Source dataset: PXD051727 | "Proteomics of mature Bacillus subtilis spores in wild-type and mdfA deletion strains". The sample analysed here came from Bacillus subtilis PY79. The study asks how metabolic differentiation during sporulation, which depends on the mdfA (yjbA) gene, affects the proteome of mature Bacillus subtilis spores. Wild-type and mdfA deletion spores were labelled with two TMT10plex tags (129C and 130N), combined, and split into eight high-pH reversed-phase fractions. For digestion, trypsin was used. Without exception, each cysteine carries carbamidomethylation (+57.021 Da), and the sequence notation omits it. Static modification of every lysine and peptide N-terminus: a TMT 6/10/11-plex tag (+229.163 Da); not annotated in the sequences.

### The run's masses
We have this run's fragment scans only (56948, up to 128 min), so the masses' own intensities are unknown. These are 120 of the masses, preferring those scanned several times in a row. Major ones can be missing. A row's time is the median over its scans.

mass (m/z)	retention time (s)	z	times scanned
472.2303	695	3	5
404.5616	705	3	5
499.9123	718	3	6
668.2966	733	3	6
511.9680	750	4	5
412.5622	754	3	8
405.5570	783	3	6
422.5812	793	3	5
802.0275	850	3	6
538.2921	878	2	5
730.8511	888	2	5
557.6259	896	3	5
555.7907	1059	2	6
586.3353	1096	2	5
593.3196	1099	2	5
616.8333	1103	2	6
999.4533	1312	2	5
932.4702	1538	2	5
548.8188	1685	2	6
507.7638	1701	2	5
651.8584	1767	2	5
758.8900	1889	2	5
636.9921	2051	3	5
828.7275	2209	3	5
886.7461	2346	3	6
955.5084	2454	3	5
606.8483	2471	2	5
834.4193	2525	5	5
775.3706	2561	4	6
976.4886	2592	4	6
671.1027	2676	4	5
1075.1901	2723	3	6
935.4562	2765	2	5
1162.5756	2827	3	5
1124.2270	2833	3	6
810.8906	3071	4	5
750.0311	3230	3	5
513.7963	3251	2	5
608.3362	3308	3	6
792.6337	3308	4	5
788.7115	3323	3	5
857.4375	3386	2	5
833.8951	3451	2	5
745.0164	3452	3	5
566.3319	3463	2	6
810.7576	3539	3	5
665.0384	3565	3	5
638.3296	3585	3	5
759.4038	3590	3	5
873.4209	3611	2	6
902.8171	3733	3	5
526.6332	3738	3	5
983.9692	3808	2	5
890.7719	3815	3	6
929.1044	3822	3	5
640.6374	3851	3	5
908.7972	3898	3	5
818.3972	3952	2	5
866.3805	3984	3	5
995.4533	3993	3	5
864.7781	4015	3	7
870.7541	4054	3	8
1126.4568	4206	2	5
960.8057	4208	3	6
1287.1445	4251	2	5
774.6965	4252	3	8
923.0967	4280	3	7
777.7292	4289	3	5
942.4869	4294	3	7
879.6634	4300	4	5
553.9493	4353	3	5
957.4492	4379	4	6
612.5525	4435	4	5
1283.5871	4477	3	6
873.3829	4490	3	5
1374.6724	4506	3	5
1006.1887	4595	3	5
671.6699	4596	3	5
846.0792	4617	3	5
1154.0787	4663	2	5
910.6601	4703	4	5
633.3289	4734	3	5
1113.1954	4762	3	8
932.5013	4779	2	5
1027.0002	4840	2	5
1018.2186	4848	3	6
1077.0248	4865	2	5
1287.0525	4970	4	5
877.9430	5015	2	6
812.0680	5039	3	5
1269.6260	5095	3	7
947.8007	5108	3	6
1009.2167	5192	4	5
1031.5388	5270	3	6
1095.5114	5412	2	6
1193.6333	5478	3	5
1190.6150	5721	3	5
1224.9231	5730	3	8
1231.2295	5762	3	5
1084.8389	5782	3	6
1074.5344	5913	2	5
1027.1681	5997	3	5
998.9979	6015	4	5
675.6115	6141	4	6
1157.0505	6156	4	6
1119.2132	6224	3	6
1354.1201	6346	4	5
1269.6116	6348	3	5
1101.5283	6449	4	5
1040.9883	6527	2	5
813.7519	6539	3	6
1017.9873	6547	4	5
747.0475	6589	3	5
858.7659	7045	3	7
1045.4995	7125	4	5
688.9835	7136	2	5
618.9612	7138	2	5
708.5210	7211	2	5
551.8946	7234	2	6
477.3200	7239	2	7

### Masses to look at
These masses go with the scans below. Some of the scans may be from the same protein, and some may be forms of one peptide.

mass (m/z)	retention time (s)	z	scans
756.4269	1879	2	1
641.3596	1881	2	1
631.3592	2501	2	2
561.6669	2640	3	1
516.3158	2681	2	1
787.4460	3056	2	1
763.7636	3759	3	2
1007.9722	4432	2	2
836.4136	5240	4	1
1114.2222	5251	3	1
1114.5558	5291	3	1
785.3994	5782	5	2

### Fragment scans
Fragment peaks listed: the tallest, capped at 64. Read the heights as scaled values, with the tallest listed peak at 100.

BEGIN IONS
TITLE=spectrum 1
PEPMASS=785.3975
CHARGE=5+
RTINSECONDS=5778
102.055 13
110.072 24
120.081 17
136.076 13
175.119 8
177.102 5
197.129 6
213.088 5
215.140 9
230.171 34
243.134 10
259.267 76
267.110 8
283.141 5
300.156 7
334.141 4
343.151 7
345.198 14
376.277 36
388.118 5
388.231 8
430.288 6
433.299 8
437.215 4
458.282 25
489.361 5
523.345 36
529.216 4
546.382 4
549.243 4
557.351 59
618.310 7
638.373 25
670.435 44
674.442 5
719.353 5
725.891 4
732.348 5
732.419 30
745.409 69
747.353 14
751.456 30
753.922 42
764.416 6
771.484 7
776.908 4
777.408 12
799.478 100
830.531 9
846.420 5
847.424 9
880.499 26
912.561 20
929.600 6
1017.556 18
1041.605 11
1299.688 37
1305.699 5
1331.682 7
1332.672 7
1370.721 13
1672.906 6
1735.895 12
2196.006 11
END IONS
Suggested sequence: DIVLELEEM(+15.99)GFEIEASHHEVAPGQHEIDFK [near certain, 99%]
Fragment annotation: immonium E at 102.055, immonium H at 110.072, immonium F at 120.081, internal LE-CO at 215.140, cleaved tag at 230.171, internal LE at 243.134, internal HE at 267.110, internal PGQ at 283.141, internal EVA at 300.156, internal GFE at 334.141, b1+ at 345.198, y1+ at 376.277, a2+ at 430.288, internal HEVA at 437.215, b2+ at 458.282, y2+ at 523.345, internal PGQHE at 549.243, b3+ at 557.351, y3+ at 638.373, b4+ at 670.435, y4+ at 751.456, a5+ at 771.484, b5+ at 799.478, y5+ at 880.499, b6+ at 912.561, y6+ at 1017.556, b7+ at 1041.605, y9+ at 1299.688, y10+ at 1370.721, y13+ at 1735.895

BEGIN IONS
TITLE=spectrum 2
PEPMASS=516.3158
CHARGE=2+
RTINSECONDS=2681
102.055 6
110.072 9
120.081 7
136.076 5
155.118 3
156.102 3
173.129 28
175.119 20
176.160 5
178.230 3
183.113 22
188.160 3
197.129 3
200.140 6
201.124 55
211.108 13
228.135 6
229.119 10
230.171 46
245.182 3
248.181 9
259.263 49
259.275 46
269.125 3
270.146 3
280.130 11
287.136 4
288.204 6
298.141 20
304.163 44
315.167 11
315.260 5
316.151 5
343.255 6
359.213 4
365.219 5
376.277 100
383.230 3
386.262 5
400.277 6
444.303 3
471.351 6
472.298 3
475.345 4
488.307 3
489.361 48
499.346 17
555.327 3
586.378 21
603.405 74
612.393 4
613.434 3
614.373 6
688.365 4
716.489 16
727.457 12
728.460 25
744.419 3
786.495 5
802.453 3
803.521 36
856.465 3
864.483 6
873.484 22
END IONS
Suggested sequence: LGVIDER via the M+1 peak [toss-up, 55%] / another sequence or form [toss-up, 45%]
Fragment annotation: immonium E at 102.055, y1+ at 175.119, cleaved tag at 230.171, y2-NH3+ at 287.136, y2+ at 304.163, a1+ at 315.260, b1+ at 343.255, b2+ at 400.277, a3+ at 471.351, b3+ at 499.346, y6+ at 688.365, b5+ at 727.457, b5+ isotope at 728.460

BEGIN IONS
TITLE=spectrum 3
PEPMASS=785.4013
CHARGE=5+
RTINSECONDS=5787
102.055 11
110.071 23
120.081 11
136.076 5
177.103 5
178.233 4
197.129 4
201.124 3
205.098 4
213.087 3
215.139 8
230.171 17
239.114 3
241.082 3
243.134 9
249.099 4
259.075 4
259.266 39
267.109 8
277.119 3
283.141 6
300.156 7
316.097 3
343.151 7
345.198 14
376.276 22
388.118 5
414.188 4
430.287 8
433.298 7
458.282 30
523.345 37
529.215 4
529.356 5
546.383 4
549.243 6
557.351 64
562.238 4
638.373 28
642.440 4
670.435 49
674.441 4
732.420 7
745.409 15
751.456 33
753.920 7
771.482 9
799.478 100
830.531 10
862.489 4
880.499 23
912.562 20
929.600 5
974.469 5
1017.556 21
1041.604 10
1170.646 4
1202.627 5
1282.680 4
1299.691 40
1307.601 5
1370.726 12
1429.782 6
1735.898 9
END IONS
Same precursor as scan 1 and at about the same time. Shared peaks include scan 1's y2+, y3+, y4+, y5+, y6+, y9+, y10+ and y13+.
Suggested sequence: DIVLELEEM(+15.99)GFEIEASHHEVAPGQHEIDFK [near certain, 99%]
Fragment annotation: immonium E at 102.055, immonium H at 110.071, immonium F at 120.081, internal GF-CO at 177.103, internal GF at 205.098, internal LE-CO at 215.139, cleaved tag at 230.171, internal HE-CO at 239.114, internal LE at 243.134, internal HE-H2O at 249.099, internal HE at 267.109, internal FE at 277.119, internal PGQ at 283.141, internal EVA at 300.156, b1+ at 345.198, y1+ at 376.276, a2+ at 430.287, b2+ at 458.282, y2+ at 523.345, a3+ at 529.356, internal PGQHE at 549.243, b3+ at 557.351, y3+ at 638.373, a4+ at 642.440, b4+ at 670.435, y4+ at 751.456, a5+ at 771.482, b5+ at 799.478, y5-H2O+ at 862.489, y5+ at 880.499, b6+ at 912.562, y6+ at 1017.556, b7+ at 1041.604, b8+ at 1170.646, y9+ at 1299.691, y10+ at 1370.726, y13+ at 1735.898

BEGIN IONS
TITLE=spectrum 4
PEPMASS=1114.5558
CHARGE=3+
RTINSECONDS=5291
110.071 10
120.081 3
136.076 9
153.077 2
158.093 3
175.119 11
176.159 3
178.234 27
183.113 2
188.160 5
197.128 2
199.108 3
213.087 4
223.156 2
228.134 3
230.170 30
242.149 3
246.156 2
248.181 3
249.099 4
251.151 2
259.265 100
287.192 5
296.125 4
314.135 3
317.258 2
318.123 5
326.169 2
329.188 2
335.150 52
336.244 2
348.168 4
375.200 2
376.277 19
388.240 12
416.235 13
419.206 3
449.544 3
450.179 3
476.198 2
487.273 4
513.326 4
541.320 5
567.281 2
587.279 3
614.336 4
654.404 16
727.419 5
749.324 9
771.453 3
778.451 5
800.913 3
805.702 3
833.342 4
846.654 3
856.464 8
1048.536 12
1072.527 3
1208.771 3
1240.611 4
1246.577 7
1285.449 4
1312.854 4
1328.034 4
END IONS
Suggested sequence: GEPTLELNDKGGYFDLAPTDLGEN(+0.98)CR via the M+1 peak [very likely, 85%] / another sequence or form [long shot, 15%]
Fragment annotation: immonium F at 120.081, immonium Y at 136.076, y1-NH3+ at 158.093, y1+ at 175.119, cleaved tag at 230.170, b1+ at 287.192, internal PTD-H2O at 296.125, internal PTD at 314.135, y2-NH3+ at 318.123, y2+ at 335.150, a2+ at 388.240, b2+ at 416.235, y3+ at 450.179, b4+ at 614.336, b5+ at 727.419, y6+ at 749.324, b6+ at 856.464, y11+ at 1246.577

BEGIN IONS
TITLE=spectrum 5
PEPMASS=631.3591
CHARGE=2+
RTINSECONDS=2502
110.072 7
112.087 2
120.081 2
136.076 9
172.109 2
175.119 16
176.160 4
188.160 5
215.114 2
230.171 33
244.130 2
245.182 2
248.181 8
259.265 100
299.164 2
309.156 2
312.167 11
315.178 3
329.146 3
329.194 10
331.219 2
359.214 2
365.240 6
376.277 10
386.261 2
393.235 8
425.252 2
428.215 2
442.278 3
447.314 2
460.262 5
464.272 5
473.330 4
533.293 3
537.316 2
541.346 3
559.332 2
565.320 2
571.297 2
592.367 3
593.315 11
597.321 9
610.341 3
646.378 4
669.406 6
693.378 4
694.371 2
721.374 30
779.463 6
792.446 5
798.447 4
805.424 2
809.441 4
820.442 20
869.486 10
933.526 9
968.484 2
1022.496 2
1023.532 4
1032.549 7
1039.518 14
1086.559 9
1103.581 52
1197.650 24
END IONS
Suggested sequence: YAEQVLPGR [near certain, 99%]
Fragment annotation: immonium R-NH3 at 112.087, immonium Y at 136.076, y1+ at 175.119, y2-NH3+ at 215.114, cleaved tag at 230.171, y3-NH3+ at 312.167, internal AEQ at 329.146, y3+ at 329.194, a1+ at 365.240, b1+ at 393.235, y4-NH3+ at 425.252, internal AEQV at 428.215, y4+ at 442.278, b2+ at 464.272, y5+ at 541.346, a3+ at 565.320, b3+ at 593.315, y6+ at 669.406, a4+ at 693.378, b4+ at 721.374, a5+ at 792.446, y7+ at 798.447, b5+ at 820.442, y8+ at 869.486, b6+ at 933.526

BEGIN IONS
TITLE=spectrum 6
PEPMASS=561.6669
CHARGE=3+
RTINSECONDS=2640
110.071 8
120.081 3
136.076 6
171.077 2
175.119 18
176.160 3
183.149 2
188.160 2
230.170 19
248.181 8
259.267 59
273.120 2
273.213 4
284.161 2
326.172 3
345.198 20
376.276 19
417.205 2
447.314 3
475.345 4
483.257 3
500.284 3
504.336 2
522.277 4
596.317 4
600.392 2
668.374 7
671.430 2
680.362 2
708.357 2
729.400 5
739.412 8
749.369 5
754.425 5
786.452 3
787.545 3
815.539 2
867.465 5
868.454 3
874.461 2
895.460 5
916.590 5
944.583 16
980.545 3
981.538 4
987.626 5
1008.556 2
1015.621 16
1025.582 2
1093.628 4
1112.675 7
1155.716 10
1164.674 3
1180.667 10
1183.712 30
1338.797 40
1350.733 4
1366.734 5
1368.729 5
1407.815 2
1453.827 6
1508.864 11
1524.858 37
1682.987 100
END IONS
Suggested sequence: N(+0.98)KLEAPAPIDR [near certain, 99%]
Fragment annotation: y1+ at 175.119, cleaved tag at 230.170, y2-NH3+ at 273.120, internal PID at 326.172, b1+ at 345.198, y4-NH3+ at 483.257, y4+ at 500.284, internal KLE at 600.392, y6+ at 668.374, internal KLEA at 671.430, y7+ at 739.412, a3+ at 787.545, b3+ at 815.539, y8+ at 868.454, a4+ at 916.590, b4+ at 944.583, y9+ at 981.538, a5+ at 987.626, b5+ at 1015.621, b6+ at 1112.675, a7+ at 1155.716, b7+ at 1183.712, y10+ at 1338.797, b10+ at 1508.864, p+ at 1682.987

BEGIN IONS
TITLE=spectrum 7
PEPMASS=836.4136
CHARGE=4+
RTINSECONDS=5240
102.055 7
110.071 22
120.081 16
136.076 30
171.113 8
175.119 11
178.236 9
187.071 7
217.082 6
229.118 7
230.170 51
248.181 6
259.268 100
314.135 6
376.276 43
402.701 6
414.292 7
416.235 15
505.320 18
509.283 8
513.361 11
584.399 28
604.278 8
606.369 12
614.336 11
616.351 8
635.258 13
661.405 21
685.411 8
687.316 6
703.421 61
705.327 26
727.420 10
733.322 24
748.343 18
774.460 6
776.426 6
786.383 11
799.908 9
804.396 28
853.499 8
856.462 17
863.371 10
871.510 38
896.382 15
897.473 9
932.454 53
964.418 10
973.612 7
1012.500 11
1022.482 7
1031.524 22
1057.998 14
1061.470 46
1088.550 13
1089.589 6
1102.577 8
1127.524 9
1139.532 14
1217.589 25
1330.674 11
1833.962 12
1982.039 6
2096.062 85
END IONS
Suggested sequence: GEPTLELN(+0.98)DKGGYFDLAPTDLGENCR via the M+2 peak [very likely, 85%] / another sequence or form [long shot, 15%]
Fragment annotation: immonium E at 102.055, immonium F at 120.081, immonium Y at 136.076, y1+ at 175.119, cleaved tag at 230.170, internal PTD at 314.135, b2+ at 416.235, b4+ at 614.336, y5+ at 635.258, b5+ at 727.420, y6+ at 748.343, b6+ at 856.462, y7+ at 863.371, y8+ at 964.418, y9+ at 1061.470, b13+ at 1833.962, b15+ at 2096.062

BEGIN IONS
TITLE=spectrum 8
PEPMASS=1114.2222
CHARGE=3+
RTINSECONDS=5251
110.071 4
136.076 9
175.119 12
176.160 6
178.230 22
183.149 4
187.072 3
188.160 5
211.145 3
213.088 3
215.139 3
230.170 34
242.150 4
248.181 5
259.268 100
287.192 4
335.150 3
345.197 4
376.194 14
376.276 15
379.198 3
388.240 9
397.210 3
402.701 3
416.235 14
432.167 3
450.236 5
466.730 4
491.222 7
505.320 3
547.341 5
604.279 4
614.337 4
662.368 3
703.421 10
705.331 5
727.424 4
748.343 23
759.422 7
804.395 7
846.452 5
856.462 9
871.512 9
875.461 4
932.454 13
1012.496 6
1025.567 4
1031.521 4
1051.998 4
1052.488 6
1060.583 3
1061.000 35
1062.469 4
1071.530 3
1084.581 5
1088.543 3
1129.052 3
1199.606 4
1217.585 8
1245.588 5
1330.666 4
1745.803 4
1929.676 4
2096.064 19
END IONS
Suggested sequence: GEPTLELN(+0.98)DKGGYFDLAPTDLGENCR [very likely, 90%]
Fragment annotation: immonium Y at 136.076, y1+ at 175.119, cleaved tag at 230.170, b1+ at 287.192, y2+ at 335.150, a2+ at 388.240, internal DLAP at 397.210, b2+ at 416.235, y3-NH3+ at 432.167, b4+ at 614.337, b5+ at 727.424, y6+ at 748.343, b6+ at 856.462, y17++ at 1071.530, b8+ at 1084.581, y18++ at 1129.052, b9+ at 1199.606, y11+ at 1245.588, b15+ at 2096.064

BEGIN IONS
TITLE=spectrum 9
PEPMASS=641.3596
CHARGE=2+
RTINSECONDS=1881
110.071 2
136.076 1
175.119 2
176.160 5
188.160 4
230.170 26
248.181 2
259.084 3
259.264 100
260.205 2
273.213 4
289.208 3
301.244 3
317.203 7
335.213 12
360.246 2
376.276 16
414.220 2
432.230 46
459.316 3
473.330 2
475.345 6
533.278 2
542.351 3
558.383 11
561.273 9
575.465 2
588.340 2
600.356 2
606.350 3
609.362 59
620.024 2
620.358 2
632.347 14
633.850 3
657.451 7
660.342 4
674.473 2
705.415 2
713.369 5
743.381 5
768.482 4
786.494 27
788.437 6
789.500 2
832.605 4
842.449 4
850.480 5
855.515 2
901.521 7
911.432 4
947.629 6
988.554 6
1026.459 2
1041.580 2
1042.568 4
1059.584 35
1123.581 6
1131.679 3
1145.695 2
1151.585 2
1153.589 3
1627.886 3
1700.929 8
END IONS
Suggested sequence: SN(+0.98)EVM(+15.99)VK [near certain, 99%]
Fragment annotation: cleaved tag at 230.170, a1+ at 289.208, b1+ at 317.203, y1+ at 376.276, b2-H2O+ at 414.220, b2+ at 432.230, y2+ at 475.345, a3+ at 533.278, y3-CH4SO+ at 558.383, b3+ at 561.273, p-CH4SO++ at 609.362, a4+ at 632.347, y4-CH4SO+ at 657.451, b4+ at 660.342, b5-CH4SO+ at 743.381, y5-CH4SO+ at 786.494, b6-CH4SO+ at 842.449, y6-CH4SO+ at 901.521

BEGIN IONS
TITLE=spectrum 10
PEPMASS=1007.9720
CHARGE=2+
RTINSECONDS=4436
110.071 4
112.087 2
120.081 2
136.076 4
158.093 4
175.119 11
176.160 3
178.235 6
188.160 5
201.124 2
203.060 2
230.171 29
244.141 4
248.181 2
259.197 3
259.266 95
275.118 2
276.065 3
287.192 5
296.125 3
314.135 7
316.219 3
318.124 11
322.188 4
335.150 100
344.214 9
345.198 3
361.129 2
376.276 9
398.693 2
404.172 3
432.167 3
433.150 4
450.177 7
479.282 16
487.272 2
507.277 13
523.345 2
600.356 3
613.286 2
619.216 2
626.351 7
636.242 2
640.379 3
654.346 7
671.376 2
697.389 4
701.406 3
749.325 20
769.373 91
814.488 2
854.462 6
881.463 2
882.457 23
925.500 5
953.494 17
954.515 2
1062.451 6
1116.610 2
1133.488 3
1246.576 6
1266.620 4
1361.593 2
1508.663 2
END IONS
Against scan 8, this peptide measures about 1325.72 Da lighter. Recurring here: scan 8's b1+, y1+ and y2+.
Suggested sequence: GGYFDLAPTDLGEN(+0.98)CR [near certain, 99%]
Fragment annotation: immonium R-NH3 at 112.087, immonium F at 120.081, immonium Y at 136.076, y1-NH3+ at 158.093, y1+ at 175.119, cleaved tag at 230.171, a1+ at 259.197, internal N(+0.98)C at 276.065, b1+ at 287.192, internal PTD-H2O at 296.125, internal PTD at 314.135, a2+ at 316.219, y2-NH3+ at 318.124, y2+ at 335.150, b2+ at 344.214, y3-H2O+ at 432.167, y3-NH3+ at 433.150, y3+ at 450.177, a3+ at 479.282, b3+ at 507.277, internal PTDLGE at 613.286, y5-NH3+ at 619.216, a4+ at 626.351, y5+ at 636.242, b4+ at 654.346, y6+ at 749.325, b5+ at 769.373, a6+ at 854.462, b6+ at 882.457, a7+ at 925.500, b7+ at 953.494, y9+ at 1062.451, y10+ at 1133.488, y11+ at 1246.576, b10+ at 1266.620, y12+ at 1361.593, y13+ at 1508.663

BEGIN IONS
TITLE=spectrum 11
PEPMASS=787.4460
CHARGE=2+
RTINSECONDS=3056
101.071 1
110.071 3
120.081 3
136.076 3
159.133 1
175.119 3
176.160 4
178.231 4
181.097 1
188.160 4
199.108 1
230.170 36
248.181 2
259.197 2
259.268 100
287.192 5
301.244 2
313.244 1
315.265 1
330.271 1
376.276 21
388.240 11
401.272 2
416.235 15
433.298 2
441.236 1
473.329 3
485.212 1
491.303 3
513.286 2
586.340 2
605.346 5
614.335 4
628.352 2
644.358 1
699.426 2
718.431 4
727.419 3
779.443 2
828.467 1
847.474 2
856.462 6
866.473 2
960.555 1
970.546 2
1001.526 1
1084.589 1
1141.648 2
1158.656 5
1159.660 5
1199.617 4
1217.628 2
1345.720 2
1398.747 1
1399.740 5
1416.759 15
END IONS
Relative to scan 8, this peptide measures about 1766.77 Da lighter. Recurring here: scan 8's b1+, b2+, b4+, b5+ and b6+.
Suggested sequence: GEPTLELNDK [near certain, 99%]
Fragment annotation: cleaved tag at 230.170, a1+ at 259.197, b1+ at 287.192, y1+ at 376.276, a2+ at 388.240, b2+ at 416.235, internal EPTL at 441.236, y2+ at 491.303, b3+ at 513.286, a4+ at 586.340, y3+ at 605.346, b4+ at 614.335, y9++ at 644.358, a5+ at 699.426, y4+ at 718.431, b5+ at 727.419, a6+ at 828.467, y5+ at 847.474, b6+ at 856.462, y6+ at 960.555, y8+ at 1158.656, y8+ isotope at 1159.660

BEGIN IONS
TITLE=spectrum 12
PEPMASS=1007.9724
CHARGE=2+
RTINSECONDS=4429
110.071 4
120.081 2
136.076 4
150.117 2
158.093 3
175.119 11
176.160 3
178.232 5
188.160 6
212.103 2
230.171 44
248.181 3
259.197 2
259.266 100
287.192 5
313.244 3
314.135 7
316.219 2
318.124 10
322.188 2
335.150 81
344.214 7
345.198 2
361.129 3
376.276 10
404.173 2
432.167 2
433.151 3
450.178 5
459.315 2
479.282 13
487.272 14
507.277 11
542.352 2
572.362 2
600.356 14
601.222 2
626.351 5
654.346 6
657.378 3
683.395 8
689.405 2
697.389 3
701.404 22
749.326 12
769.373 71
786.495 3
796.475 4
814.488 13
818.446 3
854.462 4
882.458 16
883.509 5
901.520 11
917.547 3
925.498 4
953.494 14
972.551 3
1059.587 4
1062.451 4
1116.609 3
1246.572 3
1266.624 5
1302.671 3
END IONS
The same precursor as scan 10 and at about the same time. The peaks in common include scan 10's b7+, b10+, y1+, y2+, y3+, y6+, y9+ and y11+.
Suggested sequence: GGYFDLAPTDLGEN(+0.98)CR [near certain, 99%]
Fragment annotation: immonium F at 120.081, immonium Y at 136.076, y1-NH3+ at 158.093, y1+ at 175.119, cleaved tag at 230.171, a1+ at 259.197, b1+ at 287.192, internal PTD at 314.135, a2+ at 316.219, y2-NH3+ at 318.124, y2+ at 335.150, b2+ at 344.214, y3-H2O+ at 432.167, y3-NH3+ at 433.151, y3+ at 450.178, a3+ at 479.282, b3+ at 507.277, a4+ at 626.351, b4+ at 654.346, y6+ at 749.326, b5+ at 769.373, a6+ at 854.462, b6+ at 882.458, a7+ at 925.498, b7+ at 953.494, y9+ at 1062.451, y11+ at 1246.572, b10+ at 1266.624

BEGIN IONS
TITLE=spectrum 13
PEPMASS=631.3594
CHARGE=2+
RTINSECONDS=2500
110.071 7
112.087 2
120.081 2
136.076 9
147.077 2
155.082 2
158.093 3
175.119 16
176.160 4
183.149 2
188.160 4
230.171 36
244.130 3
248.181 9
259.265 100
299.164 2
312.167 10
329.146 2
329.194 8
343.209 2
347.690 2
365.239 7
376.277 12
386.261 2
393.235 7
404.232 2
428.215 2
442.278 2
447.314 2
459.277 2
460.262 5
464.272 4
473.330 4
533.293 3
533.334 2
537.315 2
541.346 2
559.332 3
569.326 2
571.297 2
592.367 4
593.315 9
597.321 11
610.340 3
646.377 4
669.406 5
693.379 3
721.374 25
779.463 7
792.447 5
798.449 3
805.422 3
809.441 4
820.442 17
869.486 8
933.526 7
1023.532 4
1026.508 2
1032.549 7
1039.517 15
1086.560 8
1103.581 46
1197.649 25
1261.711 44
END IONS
Same precursor as scan 5 and at about the same time. The peaks in common include scan 5's b6+, y1+, y3+, y4+, y5+, y6+, y7+ and y8+.
Suggested sequence: YAEQVLPGR [near certain, 99%]
Fragment annotation: immonium R-NH3 at 112.087, immonium Y at 136.076, y1-NH3+ at 158.093, y1+ at 175.119, cleaved tag at 230.171, y3-NH3+ at 312.167, internal AEQ at 329.146, y3+ at 329.194, a1+ at 365.239, b1+ at 393.235, internal AEQV at 428.215, y4+ at 442.278, b2+ at 464.272, y5+ at 541.346, b3+ at 593.315, y6+ at 669.406, a4+ at 693.379, b4+ at 721.374, a5+ at 792.447, y7+ at 798.449, b5+ at 820.442, y8+ at 869.486, b6+ at 933.526, p+ at 1261.711

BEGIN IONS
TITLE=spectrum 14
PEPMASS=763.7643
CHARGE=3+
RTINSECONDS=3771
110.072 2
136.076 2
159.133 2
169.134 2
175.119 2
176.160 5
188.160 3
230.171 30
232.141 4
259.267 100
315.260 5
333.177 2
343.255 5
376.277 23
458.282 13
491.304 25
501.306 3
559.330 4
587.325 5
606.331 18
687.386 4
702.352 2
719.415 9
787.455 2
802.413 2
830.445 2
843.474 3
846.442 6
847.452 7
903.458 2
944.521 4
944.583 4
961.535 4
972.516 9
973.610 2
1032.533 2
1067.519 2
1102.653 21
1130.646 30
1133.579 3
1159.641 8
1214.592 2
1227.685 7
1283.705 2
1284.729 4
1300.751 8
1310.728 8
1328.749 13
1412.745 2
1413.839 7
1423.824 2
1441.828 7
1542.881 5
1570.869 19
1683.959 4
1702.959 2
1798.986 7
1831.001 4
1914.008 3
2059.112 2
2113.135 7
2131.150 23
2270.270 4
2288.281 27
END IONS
Suggested sequence: LDEKGEPTLELN(+0.98)DK [near certain, 99%]
Fragment annotation: cleaved tag at 230.171, a1+ at 315.260, b1+ at 343.255, y1+ at 376.277, b2+ at 458.282, y2+ at 491.304, b5++ at 501.306, a3+ at 559.330, b3+ at 587.325, y3+ at 606.331, y4+ at 719.415, y5-H2O+ at 830.445, y11-NH3++ at 843.474, y6-NH3+ at 944.521, b4+ at 944.583, y6+ at 961.535, a6+ at 1102.653, b6+ at 1130.646, y8+ at 1159.641, a8+ at 1300.751, b8-H2O+ at 1310.728, b8+ at 1328.749, a9+ at 1413.839, b9-H2O+ at 1423.824, b9+ at 1441.828, a10+ at 1542.881, b10+ at 1570.869, b11+ at 1683.959, y11+ at 1702.959, b12+ at 1798.986, b13+ at 1914.008

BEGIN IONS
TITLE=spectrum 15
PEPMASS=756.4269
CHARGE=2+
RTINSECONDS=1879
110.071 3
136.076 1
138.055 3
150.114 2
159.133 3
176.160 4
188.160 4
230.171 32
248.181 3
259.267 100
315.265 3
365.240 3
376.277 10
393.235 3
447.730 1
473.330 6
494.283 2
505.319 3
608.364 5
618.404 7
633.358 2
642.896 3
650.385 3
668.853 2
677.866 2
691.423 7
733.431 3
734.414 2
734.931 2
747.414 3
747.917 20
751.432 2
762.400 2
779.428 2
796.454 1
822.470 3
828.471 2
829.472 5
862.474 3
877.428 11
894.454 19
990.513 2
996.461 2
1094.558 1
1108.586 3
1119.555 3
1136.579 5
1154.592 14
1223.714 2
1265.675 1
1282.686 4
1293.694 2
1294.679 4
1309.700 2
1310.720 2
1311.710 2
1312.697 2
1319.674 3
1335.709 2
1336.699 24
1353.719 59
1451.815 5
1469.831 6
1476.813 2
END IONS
Suggested sequence: YTREDIEK [near certain, 99%]
Fragment annotation: immonium Y at 136.076, cleaved tag at 230.171, a1+ at 365.240, y1+ at 376.277, b1+ at 393.235, b5++ at 447.730, b2+ at 494.283, y2+ at 505.319, y3+ at 618.404, b3-NH3+ at 633.358, b3+ at 650.385, y4+ at 733.431, p-NH3++ at 747.917, a4+ at 751.432, b4-NH3+ at 762.400, b4+ at 779.428, y5+ at 862.474, b5-NH3+ at 877.428, b5+ at 894.454, b6-NH3+ at 990.513, a7+ at 1108.586, b7-NH3+ at 1119.555, b7+ at 1136.579

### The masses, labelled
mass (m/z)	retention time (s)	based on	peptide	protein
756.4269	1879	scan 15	YTREDIEK	glnA
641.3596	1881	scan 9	SN(+0.98)EVM(+15.99)VK	glnA
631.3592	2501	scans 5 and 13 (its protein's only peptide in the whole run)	YAEQVLPGR	tyrA (rests on one peptide)
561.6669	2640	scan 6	N(+0.98)KLEAPAPIDR	glnA
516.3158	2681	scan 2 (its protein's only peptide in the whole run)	LGVIDER via the M+1 peak (uncertain)	tyrA, if the peptide is right (rests on one peptide)
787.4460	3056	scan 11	GEPTLELNDK	glnA
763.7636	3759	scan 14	LDEKGEPTLELN(+0.98)DK	glnA
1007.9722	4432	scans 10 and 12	GGYFDLAPTDLGEN(+0.98)CR	glnA
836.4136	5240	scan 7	GEPTLELN(+0.98)DKGGYFDLAPTDLGENCR via the M+2 peak	glnA
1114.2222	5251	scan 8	GEPTLELN(+0.98)DKGGYFDLAPTDLGENCR	glnA
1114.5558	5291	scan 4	GEPTLELNDKGGYFDLAPTDLGEN(+0.98)CR via the M+1 peak	glnA
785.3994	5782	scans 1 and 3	DIVLELEEM(+15.99)GFEIEASHHEVAPGQHEIDFK	glnA

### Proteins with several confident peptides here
- Scans 1, 3, 4, 6, 7, 8, 9, 10, 11, 12, 14 and 15: 8 peptides of Glutamine synthetase (glnA, P12425). These scans cover residues 4-11, 140-169, 171-200, 360-370 and 401-407 of its 444 residues.